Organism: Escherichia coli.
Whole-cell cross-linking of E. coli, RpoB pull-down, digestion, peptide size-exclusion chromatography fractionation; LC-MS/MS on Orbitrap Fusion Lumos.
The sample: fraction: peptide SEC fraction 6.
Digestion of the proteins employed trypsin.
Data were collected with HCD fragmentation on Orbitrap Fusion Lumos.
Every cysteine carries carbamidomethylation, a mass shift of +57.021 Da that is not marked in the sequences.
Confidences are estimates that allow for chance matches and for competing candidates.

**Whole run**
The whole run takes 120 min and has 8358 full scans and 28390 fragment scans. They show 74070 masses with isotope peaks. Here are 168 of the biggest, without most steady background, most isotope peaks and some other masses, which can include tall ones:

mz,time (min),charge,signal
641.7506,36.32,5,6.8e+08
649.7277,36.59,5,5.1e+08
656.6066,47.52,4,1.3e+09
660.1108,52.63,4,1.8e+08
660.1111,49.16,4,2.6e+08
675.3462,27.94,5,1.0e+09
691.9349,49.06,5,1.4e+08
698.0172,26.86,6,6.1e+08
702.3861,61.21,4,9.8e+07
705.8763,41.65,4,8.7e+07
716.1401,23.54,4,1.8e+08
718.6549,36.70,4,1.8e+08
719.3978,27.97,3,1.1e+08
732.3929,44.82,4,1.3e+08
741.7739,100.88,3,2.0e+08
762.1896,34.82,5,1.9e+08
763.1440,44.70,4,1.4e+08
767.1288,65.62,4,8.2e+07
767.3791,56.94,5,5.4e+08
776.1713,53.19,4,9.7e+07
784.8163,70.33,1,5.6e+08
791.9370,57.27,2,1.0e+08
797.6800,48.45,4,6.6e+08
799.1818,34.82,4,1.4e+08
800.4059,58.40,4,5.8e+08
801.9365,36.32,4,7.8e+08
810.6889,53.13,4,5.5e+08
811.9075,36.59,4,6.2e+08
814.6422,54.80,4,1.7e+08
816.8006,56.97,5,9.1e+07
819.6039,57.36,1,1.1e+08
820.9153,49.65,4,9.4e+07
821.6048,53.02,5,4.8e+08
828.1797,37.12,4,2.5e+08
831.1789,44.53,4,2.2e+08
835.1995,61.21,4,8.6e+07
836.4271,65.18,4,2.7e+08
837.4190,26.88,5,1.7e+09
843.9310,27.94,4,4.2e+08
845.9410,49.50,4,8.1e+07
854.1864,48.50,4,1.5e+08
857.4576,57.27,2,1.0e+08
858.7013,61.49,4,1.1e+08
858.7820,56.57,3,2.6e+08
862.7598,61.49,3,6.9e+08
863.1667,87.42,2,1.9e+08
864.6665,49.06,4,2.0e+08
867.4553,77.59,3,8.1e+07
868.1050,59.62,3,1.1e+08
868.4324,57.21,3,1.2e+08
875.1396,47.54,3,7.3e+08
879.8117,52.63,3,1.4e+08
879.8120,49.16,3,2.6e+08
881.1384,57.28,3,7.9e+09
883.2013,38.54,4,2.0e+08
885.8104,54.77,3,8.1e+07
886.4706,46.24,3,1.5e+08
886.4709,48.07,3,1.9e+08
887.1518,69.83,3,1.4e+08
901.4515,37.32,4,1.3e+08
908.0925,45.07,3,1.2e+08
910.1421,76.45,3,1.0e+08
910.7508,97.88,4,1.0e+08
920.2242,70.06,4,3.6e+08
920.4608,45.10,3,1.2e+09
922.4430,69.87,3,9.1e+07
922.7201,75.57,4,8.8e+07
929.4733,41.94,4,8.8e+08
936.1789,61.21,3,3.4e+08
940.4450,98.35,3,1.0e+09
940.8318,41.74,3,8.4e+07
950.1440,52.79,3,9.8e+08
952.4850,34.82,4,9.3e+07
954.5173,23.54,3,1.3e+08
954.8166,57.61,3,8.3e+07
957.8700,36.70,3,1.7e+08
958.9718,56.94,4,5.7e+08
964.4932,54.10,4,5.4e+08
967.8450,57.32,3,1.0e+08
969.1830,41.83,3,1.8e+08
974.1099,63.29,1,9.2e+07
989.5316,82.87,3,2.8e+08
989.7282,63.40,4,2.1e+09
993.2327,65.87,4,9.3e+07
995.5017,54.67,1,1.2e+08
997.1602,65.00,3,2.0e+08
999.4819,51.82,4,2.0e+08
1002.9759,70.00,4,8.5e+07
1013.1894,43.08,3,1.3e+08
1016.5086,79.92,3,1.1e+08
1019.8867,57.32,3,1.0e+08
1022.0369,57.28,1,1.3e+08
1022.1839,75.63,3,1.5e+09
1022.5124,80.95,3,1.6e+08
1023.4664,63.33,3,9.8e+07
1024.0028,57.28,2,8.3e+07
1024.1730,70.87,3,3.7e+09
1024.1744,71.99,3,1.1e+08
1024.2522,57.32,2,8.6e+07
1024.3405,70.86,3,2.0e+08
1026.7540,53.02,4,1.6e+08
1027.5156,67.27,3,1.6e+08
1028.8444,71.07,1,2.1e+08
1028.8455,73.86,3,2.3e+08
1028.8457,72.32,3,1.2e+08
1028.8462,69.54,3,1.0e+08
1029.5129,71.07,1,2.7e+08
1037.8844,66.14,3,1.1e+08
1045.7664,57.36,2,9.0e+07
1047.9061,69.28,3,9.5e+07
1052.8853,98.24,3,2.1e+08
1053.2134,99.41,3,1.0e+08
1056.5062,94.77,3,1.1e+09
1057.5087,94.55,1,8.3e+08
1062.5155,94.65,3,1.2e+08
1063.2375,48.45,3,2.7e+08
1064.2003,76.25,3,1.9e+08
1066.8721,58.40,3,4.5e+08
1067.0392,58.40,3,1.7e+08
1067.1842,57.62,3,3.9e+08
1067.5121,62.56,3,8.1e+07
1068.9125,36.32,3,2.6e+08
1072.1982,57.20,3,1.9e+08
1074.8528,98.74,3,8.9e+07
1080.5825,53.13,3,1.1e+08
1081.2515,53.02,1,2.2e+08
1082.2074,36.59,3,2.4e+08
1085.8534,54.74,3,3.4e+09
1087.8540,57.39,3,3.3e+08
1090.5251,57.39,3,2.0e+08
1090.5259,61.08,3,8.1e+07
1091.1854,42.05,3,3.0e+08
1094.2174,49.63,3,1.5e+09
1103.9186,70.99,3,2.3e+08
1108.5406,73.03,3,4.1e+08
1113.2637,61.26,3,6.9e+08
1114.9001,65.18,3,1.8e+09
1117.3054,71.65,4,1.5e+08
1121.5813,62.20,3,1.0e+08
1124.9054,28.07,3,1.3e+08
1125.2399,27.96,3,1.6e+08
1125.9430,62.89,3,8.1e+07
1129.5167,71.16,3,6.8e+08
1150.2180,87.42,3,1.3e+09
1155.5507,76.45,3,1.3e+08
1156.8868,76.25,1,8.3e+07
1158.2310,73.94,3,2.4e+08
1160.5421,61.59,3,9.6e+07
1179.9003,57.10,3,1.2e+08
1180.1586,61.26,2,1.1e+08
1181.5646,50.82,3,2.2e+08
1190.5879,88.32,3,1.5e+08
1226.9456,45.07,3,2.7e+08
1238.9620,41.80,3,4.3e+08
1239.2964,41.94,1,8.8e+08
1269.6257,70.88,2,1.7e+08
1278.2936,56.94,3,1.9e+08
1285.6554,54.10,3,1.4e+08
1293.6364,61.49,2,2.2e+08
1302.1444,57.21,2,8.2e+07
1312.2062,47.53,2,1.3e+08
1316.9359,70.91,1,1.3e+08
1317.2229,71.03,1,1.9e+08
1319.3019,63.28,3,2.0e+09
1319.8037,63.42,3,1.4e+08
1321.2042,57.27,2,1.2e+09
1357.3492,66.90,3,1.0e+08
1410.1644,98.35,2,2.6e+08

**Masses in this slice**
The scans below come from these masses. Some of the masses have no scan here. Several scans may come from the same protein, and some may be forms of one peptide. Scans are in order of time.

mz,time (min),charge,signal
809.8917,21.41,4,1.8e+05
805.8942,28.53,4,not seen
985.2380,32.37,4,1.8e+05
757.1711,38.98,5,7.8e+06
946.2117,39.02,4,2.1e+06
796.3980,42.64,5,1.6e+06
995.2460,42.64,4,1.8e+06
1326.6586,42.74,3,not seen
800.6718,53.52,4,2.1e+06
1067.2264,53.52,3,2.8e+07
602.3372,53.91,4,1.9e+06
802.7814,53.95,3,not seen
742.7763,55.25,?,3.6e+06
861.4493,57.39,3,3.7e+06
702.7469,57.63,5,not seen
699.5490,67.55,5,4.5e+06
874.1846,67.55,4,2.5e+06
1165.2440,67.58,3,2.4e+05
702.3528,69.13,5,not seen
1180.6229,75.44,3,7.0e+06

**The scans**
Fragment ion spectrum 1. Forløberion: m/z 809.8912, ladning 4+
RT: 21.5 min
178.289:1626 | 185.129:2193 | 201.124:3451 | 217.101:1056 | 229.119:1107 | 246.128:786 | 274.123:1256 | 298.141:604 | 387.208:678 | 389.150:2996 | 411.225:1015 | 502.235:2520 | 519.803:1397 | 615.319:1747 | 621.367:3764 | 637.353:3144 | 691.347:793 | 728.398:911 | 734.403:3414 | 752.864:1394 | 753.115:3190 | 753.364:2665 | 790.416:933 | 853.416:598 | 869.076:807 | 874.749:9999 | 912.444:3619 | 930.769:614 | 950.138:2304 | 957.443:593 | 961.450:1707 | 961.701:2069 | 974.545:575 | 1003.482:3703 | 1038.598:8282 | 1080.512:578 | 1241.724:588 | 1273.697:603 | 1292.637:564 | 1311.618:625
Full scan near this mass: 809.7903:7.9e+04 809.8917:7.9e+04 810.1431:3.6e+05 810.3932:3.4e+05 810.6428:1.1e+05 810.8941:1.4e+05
Best match: DICLIPASAHGTNPASAHMAGM[Oxidation]QVVVVACDK
Chance of being right: 55%
Annotation:
m/z 691.347: y6
m/z 790.416: y7
m/z 1292.637: y12
m/z 1311.618: y26^2
m/z 874.749: y26^3
m/z 912.444: y27^3
m/z 950.138: y28^3
m/z 1003.482: y29^3
m/z 752.864: y29^4
m/z 229.119: b2
m/z 389.150: b3
m/z 502.235: b4
m/z 615.319: b5
m/z 201.124: a2
m/z 246.128: int. IC-CO
m/z 274.123: int. IC
m/z 387.208: int. ICL
m/z 753.115: y29^4 isotope
m/z 753.364: y29^4 2nd isotope

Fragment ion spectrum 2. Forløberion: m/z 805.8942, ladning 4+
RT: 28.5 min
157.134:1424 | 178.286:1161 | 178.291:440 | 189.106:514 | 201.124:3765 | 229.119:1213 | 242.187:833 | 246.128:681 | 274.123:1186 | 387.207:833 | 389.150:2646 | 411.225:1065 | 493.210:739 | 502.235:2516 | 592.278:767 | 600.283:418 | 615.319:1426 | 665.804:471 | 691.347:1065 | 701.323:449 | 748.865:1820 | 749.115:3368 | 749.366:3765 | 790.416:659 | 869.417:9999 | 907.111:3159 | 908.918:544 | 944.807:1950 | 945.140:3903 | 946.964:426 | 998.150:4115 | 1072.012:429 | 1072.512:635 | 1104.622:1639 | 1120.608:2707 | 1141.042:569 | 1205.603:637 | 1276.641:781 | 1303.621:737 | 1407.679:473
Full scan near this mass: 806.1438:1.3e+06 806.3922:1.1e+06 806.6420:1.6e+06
Best match: DICLIPASAHGTNPASAHMAGMQVVVVACDK
Chance of being right: 90%
Annotation:
m/z 493.210: y4
m/z 592.278: y5
m/z 691.347: y6
m/z 790.416: y7
m/z 1205.603: y11
m/z 1276.641: y12
m/z 1407.679: y13
m/z 1072.012: y21^2
m/z 1303.621: y26^2
m/z 869.417: y26^3
m/z 907.111: y27^3
m/z 944.807: y28^3
m/z 998.150: y29^3
m/z 748.865: y29^4
m/z 229.119: b2
m/z 389.150: b3
m/z 502.235: b4
m/z 615.319: b5
m/z 201.124: a2
m/z 246.128: int. IC-CO
m/z 274.123: int. IC
m/z 387.207: int. ICL
m/z 749.115: y29^4 isotope
m/z 749.366: y29^4 2nd isotope
m/z 945.140: y28^3 isotope
m/z 1072.512: y21^2 isotope

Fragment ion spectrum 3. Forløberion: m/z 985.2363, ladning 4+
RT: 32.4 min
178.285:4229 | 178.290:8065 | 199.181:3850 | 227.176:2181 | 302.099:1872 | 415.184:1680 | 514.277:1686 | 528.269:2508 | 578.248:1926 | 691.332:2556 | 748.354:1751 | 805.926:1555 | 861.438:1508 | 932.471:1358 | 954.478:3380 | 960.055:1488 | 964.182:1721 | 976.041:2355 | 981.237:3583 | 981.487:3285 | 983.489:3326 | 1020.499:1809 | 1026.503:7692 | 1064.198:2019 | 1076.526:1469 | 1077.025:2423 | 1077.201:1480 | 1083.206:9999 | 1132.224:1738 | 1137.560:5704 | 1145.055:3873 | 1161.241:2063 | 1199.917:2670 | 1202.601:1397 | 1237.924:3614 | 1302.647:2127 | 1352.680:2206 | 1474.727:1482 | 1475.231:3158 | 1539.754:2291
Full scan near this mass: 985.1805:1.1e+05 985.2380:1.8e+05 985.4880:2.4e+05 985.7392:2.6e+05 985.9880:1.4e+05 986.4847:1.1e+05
Best match: LLDDAYGIESGTVTTIHSAMHDQQVIDAYHPDLRR
Chance of being right: 90%
Annotation:
m/z 514.277: y8^2
m/z 805.926: y13^2
m/z 1076.526: y18^2
m/z 1145.055: y19^2
m/z 1302.647: y22^2
m/z 954.478: y25^3
m/z 1474.727: y26^2
m/z 983.489: y26^3
m/z 1026.503: y27^3
m/z 1064.198: y28^3
m/z 1083.206: y29^3
m/z 1137.560: y30^3
m/z 1161.241: y31^3
m/z 1237.924: y33^3
m/z 227.176: b2
m/z 528.269: b5
m/z 691.332: b6
m/z 748.354: b7
m/z 861.438: b8
m/z 199.181: a2
m/z 302.099: int. DDA
m/z 415.184: int. LDDA
m/z 1077.025: y18^2 isotope
m/z 1475.231: y26^2 isotope

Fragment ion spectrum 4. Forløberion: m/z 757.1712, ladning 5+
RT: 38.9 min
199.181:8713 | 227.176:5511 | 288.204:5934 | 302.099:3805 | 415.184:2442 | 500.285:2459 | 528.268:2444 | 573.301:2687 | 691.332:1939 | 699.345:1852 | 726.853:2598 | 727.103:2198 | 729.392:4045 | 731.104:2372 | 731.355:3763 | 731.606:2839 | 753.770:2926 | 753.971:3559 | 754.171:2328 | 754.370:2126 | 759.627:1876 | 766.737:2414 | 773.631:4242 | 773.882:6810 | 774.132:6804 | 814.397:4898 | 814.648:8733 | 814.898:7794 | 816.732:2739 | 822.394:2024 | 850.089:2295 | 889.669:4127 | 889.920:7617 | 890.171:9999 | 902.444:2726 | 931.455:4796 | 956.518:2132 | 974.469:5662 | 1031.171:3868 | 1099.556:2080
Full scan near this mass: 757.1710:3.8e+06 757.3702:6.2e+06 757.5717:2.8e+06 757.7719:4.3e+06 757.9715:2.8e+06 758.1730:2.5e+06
Relative to scan 3, the neutral mass is about 156.10 Da lighter. Recurring here: scan 3's b2, b5 and b6. Moved by the same mass, divided by the ion's charge: scan 3's y25^3 to 902.444 (y24^3 here), y26^3 to 931.455 (y25^3 here), y27^3 to 974.469 (y26^3 here), y29^3 to 1031.171 (y28^3 here).
Best match: LLDDAYGIESGTVTTIHSAMHDQQVIDAYHPDLR
Chance of being right: 90%
Annotation:
m/z 288.204: y2
m/z 500.285: y4
m/z 1099.556: y9
m/z 816.732: y21^3
m/z 902.444: y24^3
m/z 931.455: y25^3
m/z 974.469: y26^3
m/z 1031.171: y28^3
m/z 227.176: b2
m/z 528.268: b5
m/z 691.332: b6
m/z 199.181: a2
m/z 753.770: parent-NH3^5
m/z 302.099: int. DDA
m/z 415.184: int. LDDA
m/z 753.971: parent-NH3^5 isotope
m/z 754.171: parent-NH3^5 2nd isotope
m/z 754.370: parent-NH3^5 3rd isotope

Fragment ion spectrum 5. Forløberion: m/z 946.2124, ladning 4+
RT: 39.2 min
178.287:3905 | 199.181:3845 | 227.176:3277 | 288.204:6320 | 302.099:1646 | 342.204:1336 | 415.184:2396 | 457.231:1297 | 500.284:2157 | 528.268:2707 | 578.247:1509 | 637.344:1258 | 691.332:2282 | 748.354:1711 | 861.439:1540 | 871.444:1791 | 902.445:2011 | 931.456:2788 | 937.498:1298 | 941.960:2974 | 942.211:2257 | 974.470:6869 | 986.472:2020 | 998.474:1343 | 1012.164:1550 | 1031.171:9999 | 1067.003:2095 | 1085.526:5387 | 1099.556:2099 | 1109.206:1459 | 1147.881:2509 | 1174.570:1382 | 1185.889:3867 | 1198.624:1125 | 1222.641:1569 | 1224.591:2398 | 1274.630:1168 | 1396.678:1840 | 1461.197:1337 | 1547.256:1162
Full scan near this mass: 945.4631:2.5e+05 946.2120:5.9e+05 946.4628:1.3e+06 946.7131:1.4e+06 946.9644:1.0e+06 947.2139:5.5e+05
Same neutral mass as scan 4, at another charge and at about the same time. Shared peaks include scan 4's b6, y2, y4, y9, y24^3, y25^3, y26^3 and y28^3.
Best match: LLDDAYGIESGTVTTIHSAMHDQQVIDAYHPDLR
Chance of being right: 99%
Annotation:
m/z 288.204: y2
m/z 500.284: y4
m/z 637.344: y5
m/z 871.444: y7
m/z 986.472: y8
m/z 1099.556: y9
m/z 1198.624: y10
m/z 998.474: y17^2
m/z 1067.003: y18^2
m/z 1224.591: y21^2
m/z 902.445: y24^3
m/z 1396.678: y25^2
m/z 931.456: y25^3
m/z 1461.197: y26^2
m/z 974.470: y26^3
m/z 1012.164: y27^3
m/z 1031.171: y28^3
m/z 1085.526: y29^3
m/z 1109.206: y30^3
m/z 1185.889: y32^3
m/z 227.176: b2
m/z 342.204: b3
m/z 457.231: b4
m/z 528.268: b5
m/z 691.332: b6
m/z 748.354: b7
m/z 861.439: b8
m/z 199.181: a2
m/z 941.960: parent-NH3^4
m/z 302.099: int. DDA
m/z 415.184: int. LDDA
m/z 942.211: parent-NH3^4 isotope

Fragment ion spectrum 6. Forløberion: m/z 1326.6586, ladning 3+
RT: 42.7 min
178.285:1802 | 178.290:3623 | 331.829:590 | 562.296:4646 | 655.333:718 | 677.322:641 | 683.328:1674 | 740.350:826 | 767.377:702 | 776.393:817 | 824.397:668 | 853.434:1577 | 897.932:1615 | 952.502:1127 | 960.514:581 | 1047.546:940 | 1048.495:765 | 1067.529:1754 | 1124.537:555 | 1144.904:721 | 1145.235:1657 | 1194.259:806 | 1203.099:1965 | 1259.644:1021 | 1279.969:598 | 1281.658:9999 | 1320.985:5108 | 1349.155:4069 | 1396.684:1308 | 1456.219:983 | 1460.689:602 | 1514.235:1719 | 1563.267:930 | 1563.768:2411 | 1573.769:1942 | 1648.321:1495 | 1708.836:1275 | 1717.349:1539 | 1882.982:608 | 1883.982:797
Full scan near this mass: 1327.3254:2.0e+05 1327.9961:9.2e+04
Best match: AAQGAFHGIVDYTELPLVSVDFNHDPHSAIVDGTQTR
Chance of being right: 99%
Annotation:
m/z 562.296: y5
m/z 677.322: y6
m/z 776.393: y7
m/z 960.514: y9
m/z 1047.546: y10
m/z 1281.658: y12
m/z 1396.684: y13
m/z 767.377: y14^2
m/z 824.397: y15^2
m/z 897.932: y16^2
m/z 1048.495: y19^2
m/z 1203.099: y22^2
m/z 1259.644: y23^2
m/z 1456.219: y26^2
m/z 1563.267: y28^2
m/z 1648.321: y30^2
m/z 683.328: b7
m/z 740.350: b8
m/z 853.434: b9
m/z 952.502: b10
m/z 1067.529: b11
m/z 1460.689: b14
m/z 1573.769: b15
m/z 1882.982: b18
m/z 1349.155: b25^2
m/z 1708.836: b32^2
m/z 655.333: a7
m/z 1320.985: parent-NH3^3
m/z 1563.768: y28^2 isotope
m/z 1883.982: b18 isotope

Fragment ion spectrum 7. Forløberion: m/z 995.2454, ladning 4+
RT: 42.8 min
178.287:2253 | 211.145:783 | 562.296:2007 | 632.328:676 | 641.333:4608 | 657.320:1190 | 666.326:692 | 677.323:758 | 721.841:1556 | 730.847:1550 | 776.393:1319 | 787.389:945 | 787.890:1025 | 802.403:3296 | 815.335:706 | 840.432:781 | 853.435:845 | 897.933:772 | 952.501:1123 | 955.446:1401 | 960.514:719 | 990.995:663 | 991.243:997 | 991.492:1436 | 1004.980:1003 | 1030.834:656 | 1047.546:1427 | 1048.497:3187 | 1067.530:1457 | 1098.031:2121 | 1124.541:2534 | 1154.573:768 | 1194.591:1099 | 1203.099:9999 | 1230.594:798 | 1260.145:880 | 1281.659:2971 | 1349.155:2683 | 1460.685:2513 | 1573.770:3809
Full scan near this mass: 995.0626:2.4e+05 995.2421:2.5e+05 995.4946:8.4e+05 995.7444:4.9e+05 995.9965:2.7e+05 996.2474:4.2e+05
Same neutral mass as scan 6, at another charge and at about the same time. Recurring here: scan 6's y6, y7, y9, y10, y12, y16^2, y19^2 and y22^2.
Best match: AAQGAFHGIVDYTELPLVSVDFNHDPHSAIVDGTQTR
Chance of being right: 99%
Annotation:
m/z 562.296: y5
m/z 677.323: y6
m/z 776.393: y7
m/z 960.514: y9
m/z 1047.546: y10
m/z 1281.659: y12
m/z 641.333: y12^2
m/z 897.933: y16^2
m/z 955.446: y17^2
m/z 1004.980: y18^2
m/z 1048.497: y19^2
m/z 1098.031: y20^2
m/z 1154.573: y21^2
m/z 1203.099: y22^2
m/z 802.403: y22^3
m/z 853.435: b9
m/z 952.501: b10
m/z 1067.530: b11
m/z 1230.594: b12
m/z 666.326: b13^2
m/z 1460.685: b14
m/z 730.847: b14^2
m/z 1573.770: b15
m/z 787.389: b15^2
m/z 1349.155: b25^2
m/z 632.328: y12-H2O^2
m/z 1194.591: y22-NH3^2
m/z 657.320: b13-H2O^2
m/z 721.841: b14-H2O^2
m/z 990.995: parent-NH3^4
m/z 211.145: int. LP
m/z 787.890: b15^2 isotope
m/z 991.243: parent-NH3^4 isotope
m/z 991.492: parent-NH3^4 2nd isotope

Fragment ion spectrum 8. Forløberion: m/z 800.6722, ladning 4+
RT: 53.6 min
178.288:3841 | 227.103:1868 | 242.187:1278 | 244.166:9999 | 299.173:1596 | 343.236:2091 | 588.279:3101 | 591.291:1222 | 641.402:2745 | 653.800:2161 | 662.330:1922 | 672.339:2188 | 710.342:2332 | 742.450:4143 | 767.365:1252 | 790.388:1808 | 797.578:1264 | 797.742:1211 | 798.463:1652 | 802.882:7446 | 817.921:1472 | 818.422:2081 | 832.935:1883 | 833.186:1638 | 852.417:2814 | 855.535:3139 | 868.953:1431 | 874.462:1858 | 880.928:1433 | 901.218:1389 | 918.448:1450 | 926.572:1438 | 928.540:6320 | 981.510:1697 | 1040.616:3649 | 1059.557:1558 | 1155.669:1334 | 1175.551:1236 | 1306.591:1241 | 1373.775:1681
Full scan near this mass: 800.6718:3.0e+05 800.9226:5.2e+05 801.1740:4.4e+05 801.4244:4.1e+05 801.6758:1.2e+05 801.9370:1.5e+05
Best match: HIGPDAAQQQEMLNAVGAQSLNALTGQIVPK
Chance of being right: 99%
Annotation:
m/z 244.166: y2
m/z 343.236: y3
m/z 641.402: y6
m/z 742.450: y7
m/z 855.535: y8
m/z 926.572: y9
m/z 1040.616: y10
m/z 798.463: y16^2
m/z 591.291: b6
m/z 662.330: b7
m/z 790.388: b8
m/z 918.448: b9
m/z 1175.551: b11
m/z 588.279: b11^2
m/z 1306.591: b12
m/z 653.800: b12^2
m/z 710.342: b13^2
m/z 767.365: b14^2
m/z 802.882: b15^2
m/z 852.417: b16^2
m/z 880.928: b17^2
m/z 299.173: int. LNA

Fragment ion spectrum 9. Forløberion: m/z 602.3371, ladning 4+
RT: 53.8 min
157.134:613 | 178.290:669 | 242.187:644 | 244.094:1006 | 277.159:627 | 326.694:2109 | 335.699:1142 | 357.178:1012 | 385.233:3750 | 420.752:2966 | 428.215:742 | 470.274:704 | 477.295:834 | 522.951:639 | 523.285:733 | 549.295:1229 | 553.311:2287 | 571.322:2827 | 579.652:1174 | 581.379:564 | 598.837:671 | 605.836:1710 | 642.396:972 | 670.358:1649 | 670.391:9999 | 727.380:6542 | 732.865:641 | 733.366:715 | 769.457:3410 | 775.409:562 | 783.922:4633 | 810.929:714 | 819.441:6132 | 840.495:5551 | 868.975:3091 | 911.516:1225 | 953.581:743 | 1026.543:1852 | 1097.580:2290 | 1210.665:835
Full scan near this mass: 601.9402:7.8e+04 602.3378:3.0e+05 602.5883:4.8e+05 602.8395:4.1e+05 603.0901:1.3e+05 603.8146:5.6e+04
Best match: RAEITVVAINELADAAGMAHLLK
Chance of being right: 99%
Annotation:
m/z 581.379: y5
m/z 911.516: y9
m/z 1026.543: y10
m/z 1097.580: y11
m/z 549.295: y11^2
m/z 1210.665: y12
m/z 605.836: y12^2
m/z 670.358: y13^2
m/z 727.380: y14^2
m/z 522.951: y15^3
m/z 868.975: y17^2
m/z 579.652: y17^3
m/z 470.274: b4
m/z 571.322: b5
m/z 670.391: b6
m/z 335.699: b6^2
m/z 769.457: b7
m/z 385.233: b7^2
m/z 840.495: b8
m/z 420.752: b8^2
m/z 953.581: b9
m/z 477.295: b9^2
m/z 598.837: b11^2
m/z 242.187: y2-H2O
m/z 553.311: b5-H2O
m/z 277.159: b5-H2O^2
m/z 326.694: b6-H2O^2
m/z 810.929: b16-NH3^2
m/z 642.396: a6
m/z 244.094: int. NE
m/z 357.178: int. INE
m/z 428.215: int. AINE
m/z 523.285: y15^3 isotope

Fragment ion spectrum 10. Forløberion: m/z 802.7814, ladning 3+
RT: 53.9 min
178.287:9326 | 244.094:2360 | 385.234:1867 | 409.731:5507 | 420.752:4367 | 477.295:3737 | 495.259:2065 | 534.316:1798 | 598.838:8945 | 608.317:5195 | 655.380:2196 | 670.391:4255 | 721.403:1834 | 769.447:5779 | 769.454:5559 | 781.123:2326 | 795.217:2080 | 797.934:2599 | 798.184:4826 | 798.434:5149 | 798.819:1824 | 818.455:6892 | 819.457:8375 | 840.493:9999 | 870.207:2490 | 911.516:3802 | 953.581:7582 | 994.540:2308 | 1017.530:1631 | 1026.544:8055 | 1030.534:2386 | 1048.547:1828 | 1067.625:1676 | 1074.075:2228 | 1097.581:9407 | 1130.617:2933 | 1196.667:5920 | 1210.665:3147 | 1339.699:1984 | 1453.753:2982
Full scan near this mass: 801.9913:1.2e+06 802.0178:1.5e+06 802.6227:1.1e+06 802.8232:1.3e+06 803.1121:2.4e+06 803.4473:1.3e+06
The same neutral mass as scan 9, in a different charge state and at about the same time. The peaks in common include that scan's b8^2, b9, b9^2, b11^2, y9, y10, y11 and y12.
Best match: RAEITVVAINELADAAGMAHLLK
Chance of being right: 99%
Annotation:
m/z 769.447: y7
m/z 911.516: y9
m/z 1026.544: y10
m/z 1097.581: y11
m/z 1210.665: y12
m/z 1339.699: y13
m/z 1453.753: y14
m/z 670.391: b6
m/z 769.454: b7
m/z 385.234: b7^2
m/z 840.493: b8
m/z 420.752: b8^2
m/z 953.581: b9
m/z 477.295: b9^2
m/z 1067.625: b10
m/z 534.316: b10^2
m/z 1196.667: b11
m/z 598.838: b11^2
m/z 655.380: b12^2
m/z 819.457: b16^2
m/z 1017.530: b20^2
m/z 1074.075: b21^2
m/z 1130.617: b22^2
m/z 244.094: int. NE

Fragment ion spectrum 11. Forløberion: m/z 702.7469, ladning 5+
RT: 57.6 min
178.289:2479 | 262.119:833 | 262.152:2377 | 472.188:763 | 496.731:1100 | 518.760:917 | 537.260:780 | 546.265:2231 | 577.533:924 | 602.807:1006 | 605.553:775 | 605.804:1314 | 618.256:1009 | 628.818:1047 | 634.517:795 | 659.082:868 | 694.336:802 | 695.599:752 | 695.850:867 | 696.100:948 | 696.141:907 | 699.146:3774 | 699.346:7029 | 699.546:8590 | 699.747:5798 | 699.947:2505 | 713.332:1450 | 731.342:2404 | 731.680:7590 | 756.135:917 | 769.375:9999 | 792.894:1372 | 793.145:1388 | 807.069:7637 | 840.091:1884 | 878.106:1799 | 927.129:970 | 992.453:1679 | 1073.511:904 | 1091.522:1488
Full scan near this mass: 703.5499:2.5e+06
Best match: ENVM[Oxidation]QLFNVLLGDNHGLDIDTLDKDVAHDSR
Chance of being right: 90%
Annotation:
m/z 262.152: y2
m/z 628.818: y11^2
m/z 731.680: y20^3
m/z 769.375: y21^3
m/z 807.069: y22^3
m/z 840.091: y23^3
m/z 878.106: y24^3
m/z 927.129: y25^3
m/z 618.256: b5
m/z 731.342: b6
m/z 992.453: b8
m/z 1091.522: b9
m/z 472.188: b4-H2O
m/z 713.332: b6-H2O
m/z 1073.511: b9-H2O
m/z 699.146: parent-H2O^5
m/z 699.346: parent-NH3^5
m/z 262.119: int. FN
m/z 699.546: parent-NH3^5 isotope
m/z 699.747: parent-NH3^5 2nd isotope
m/z 699.947: parent-NH3^5 3rd isotope

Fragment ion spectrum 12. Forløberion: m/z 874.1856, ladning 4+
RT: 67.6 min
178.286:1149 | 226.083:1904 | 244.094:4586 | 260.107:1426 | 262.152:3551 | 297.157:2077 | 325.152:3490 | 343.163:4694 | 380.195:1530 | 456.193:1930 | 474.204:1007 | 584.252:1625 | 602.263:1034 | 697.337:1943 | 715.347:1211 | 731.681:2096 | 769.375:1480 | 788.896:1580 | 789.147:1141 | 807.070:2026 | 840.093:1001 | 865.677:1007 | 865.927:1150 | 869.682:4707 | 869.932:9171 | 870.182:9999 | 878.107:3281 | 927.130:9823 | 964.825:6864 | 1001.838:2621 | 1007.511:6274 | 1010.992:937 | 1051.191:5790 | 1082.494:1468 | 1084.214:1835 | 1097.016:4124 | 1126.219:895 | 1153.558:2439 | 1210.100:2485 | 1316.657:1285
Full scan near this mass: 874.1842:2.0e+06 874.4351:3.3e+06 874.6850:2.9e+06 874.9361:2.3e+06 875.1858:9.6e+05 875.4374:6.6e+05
Relative to scan 11, the neutral mass is about 15.98 Da lighter. Recurring here: scan 11's y2, y20^3, y21^3, y22^3, y23^3, y24^3 and y25^3. Moved by the same mass: scan 11's b5 to 602.263, b6 to 715.347.
Best match: ENVMQLFNVLLGDNHGLDIDTLDKDVAHDSR
Chance of being right: 90%
Annotation:
m/z 262.152: y2
m/z 1010.992: y18^2
m/z 1097.016: y20^2
m/z 731.681: y20^3
m/z 1153.558: y21^2
m/z 769.375: y21^3
m/z 1210.100: y22^2
m/z 807.070: y22^3
m/z 840.093: y23^3
m/z 1316.657: y24^2
m/z 878.107: y24^3
m/z 927.130: y25^3
m/z 964.825: y26^3
m/z 1007.511: y27^3
m/z 1051.191: y28^3
m/z 1084.214: y29^3
m/z 244.094: b2
m/z 343.163: b3
m/z 474.204: b4
m/z 602.263: b5
m/z 715.347: b6
m/z 226.083: b2-H2O
m/z 325.152: b3-H2O
m/z 456.193: b4-H2O
m/z 584.252: b5-H2O
m/z 697.337: b6-H2O
m/z 869.682: parent-H2O^4
m/z 869.932: parent-NH3^4
m/z 260.107: int. MQ
m/z 870.182: parent-NH3^4 isotope

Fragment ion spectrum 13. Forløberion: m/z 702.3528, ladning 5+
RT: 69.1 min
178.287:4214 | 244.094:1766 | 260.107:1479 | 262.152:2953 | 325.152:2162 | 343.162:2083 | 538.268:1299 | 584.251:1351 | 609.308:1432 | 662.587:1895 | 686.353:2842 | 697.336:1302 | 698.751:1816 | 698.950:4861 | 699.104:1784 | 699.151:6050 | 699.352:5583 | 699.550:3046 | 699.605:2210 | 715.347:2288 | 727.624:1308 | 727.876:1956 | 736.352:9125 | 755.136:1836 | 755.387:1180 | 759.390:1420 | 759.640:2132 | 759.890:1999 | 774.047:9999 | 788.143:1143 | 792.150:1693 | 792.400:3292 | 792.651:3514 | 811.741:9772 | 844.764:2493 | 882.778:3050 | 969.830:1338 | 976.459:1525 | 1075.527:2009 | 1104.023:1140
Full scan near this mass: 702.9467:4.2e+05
Best match: unassigned

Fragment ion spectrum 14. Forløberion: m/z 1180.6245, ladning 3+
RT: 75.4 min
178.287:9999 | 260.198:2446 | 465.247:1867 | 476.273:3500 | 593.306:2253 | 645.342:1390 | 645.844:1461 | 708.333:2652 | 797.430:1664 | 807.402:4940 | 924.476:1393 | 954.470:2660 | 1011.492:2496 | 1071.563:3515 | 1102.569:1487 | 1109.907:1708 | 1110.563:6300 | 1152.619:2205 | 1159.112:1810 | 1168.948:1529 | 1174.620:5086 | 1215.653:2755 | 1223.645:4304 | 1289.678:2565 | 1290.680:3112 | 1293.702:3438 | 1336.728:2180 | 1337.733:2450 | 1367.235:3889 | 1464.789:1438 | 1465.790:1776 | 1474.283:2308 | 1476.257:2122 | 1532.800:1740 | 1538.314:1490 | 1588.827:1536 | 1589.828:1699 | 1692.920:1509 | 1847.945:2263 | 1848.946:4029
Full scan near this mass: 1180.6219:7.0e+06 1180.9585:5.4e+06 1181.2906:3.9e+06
Best match: VLDHQDVFGVLLQQ[Deamidated]VGTTGEIHDYTALISELK
Chance of being right: 65%
Other candidates: VLDHQDVFGVLLQ[Deamidated]QVGTTGEIHDYTALISELK, probability 25%
Annotation (best match):
m/z 260.198: y2
m/z 476.273: y4
m/z 1152.619: y10
m/z 1289.678: y11
m/z 645.342: y11^2
m/z 1588.827: y14
m/z 1847.945: y17
m/z 924.476: y17^2
m/z 1102.569: y20^2
m/z 1159.112: y21^2
m/z 1215.653: y22^2
m/z 1293.702: y24^2
m/z 1367.235: y25^2
m/z 1474.283: y27^2
m/z 1538.314: y28^2
m/z 1071.563: y29^3
m/z 1109.907: y30^3
m/z 465.247: b4
m/z 593.306: b5
m/z 708.333: b6
m/z 807.402: b7
m/z 954.470: b8
m/z 1011.492: b9
m/z 1110.563: b10
m/z 1223.645: b11
m/z 1336.728: b12
m/z 1464.789: b13
m/z 1476.257: b27^2
m/z 1532.800: b28^2
m/z 1174.620: parent-H2O^3
m/z 645.844: y11^2 isotope
m/z 1290.680: y11 isotope
m/z 1337.733: b12 isotope
m/z 1465.790: b13 isotope
m/z 1589.828: y14 isotope
m/z 1848.946: y17 isotope

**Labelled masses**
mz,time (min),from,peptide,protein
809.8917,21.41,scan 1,DICLIPASAHGTNPASAHMAGM[Oxidation]QVVVVACDK (uncertain),"gcvP, if the peptide is right"
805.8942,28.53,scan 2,DICLIPASAHGTNPASAHMAGMQVVVVACDK,gcvP
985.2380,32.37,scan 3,LLDDAYGIESGTVTTIHSAMHDQQVIDAYHPDLRR,epd
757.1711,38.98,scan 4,LLDDAYGIESGTVTTIHSAMHDQQVIDAYHPDLR,epd
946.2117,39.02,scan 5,LLDDAYGIESGTVTTIHSAMHDQQVIDAYHPDLR,epd
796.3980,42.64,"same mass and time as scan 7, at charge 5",AAQGAFHGIVDYTELPLVSVDFNHDPHSAIVDGTQTR,epd
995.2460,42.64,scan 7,AAQGAFHGIVDYTELPLVSVDFNHDPHSAIVDGTQTR,epd
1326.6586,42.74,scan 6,AAQGAFHGIVDYTELPLVSVDFNHDPHSAIVDGTQTR,epd
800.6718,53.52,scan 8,HIGPDAAQQQEMLNAVGAQSLNALTGQIVPK,gcvP
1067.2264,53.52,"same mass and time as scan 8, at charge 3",HIGPDAAQQQEMLNAVGAQSLNALTGQIVPK,gcvP
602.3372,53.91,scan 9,RAEITVVAINELADAAGMAHLLK,epd
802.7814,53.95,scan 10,RAEITVVAINELADAAGMAHLLK,epd
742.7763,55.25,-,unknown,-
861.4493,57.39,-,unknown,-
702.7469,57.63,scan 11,ENVM[Oxidation]QLFNVLLGDNHGLDIDTLDKDVAHDSR,gcvP
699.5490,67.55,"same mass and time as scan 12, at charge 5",ENVMQLFNVLLGDNHGLDIDTLDKDVAHDSR,gcvP
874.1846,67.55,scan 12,ENVMQLFNVLLGDNHGLDIDTLDKDVAHDSR,gcvP
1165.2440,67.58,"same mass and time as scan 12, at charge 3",ENVMQLFNVLLGDNHGLDIDTLDKDVAHDSR,gcvP
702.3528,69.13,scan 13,unknown,-
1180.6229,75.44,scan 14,VLDHQDVFGVLLQQ[Deamidated]VGTTGEIHDYTALISELK (site uncertain),gcvP

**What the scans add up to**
- Scans 2, 8, 11, 12 and 14: 4 peptides of Glycine dehydrogenase (decarboxylating) (gcvP, P33195). These scans cover residues 18-48, 206-237, 431-461 and 596-626 of its 957 residues. Scan 1 may belong here too.
- Scans 3, 4, 5, 6, 7, 9 and 10: 4 peptides of D-erythrose-4-phosphate dehydrogenase (epd, P0A9B8). These scans cover residues 27-49, 166-200 and 267-303 of its 339 residues.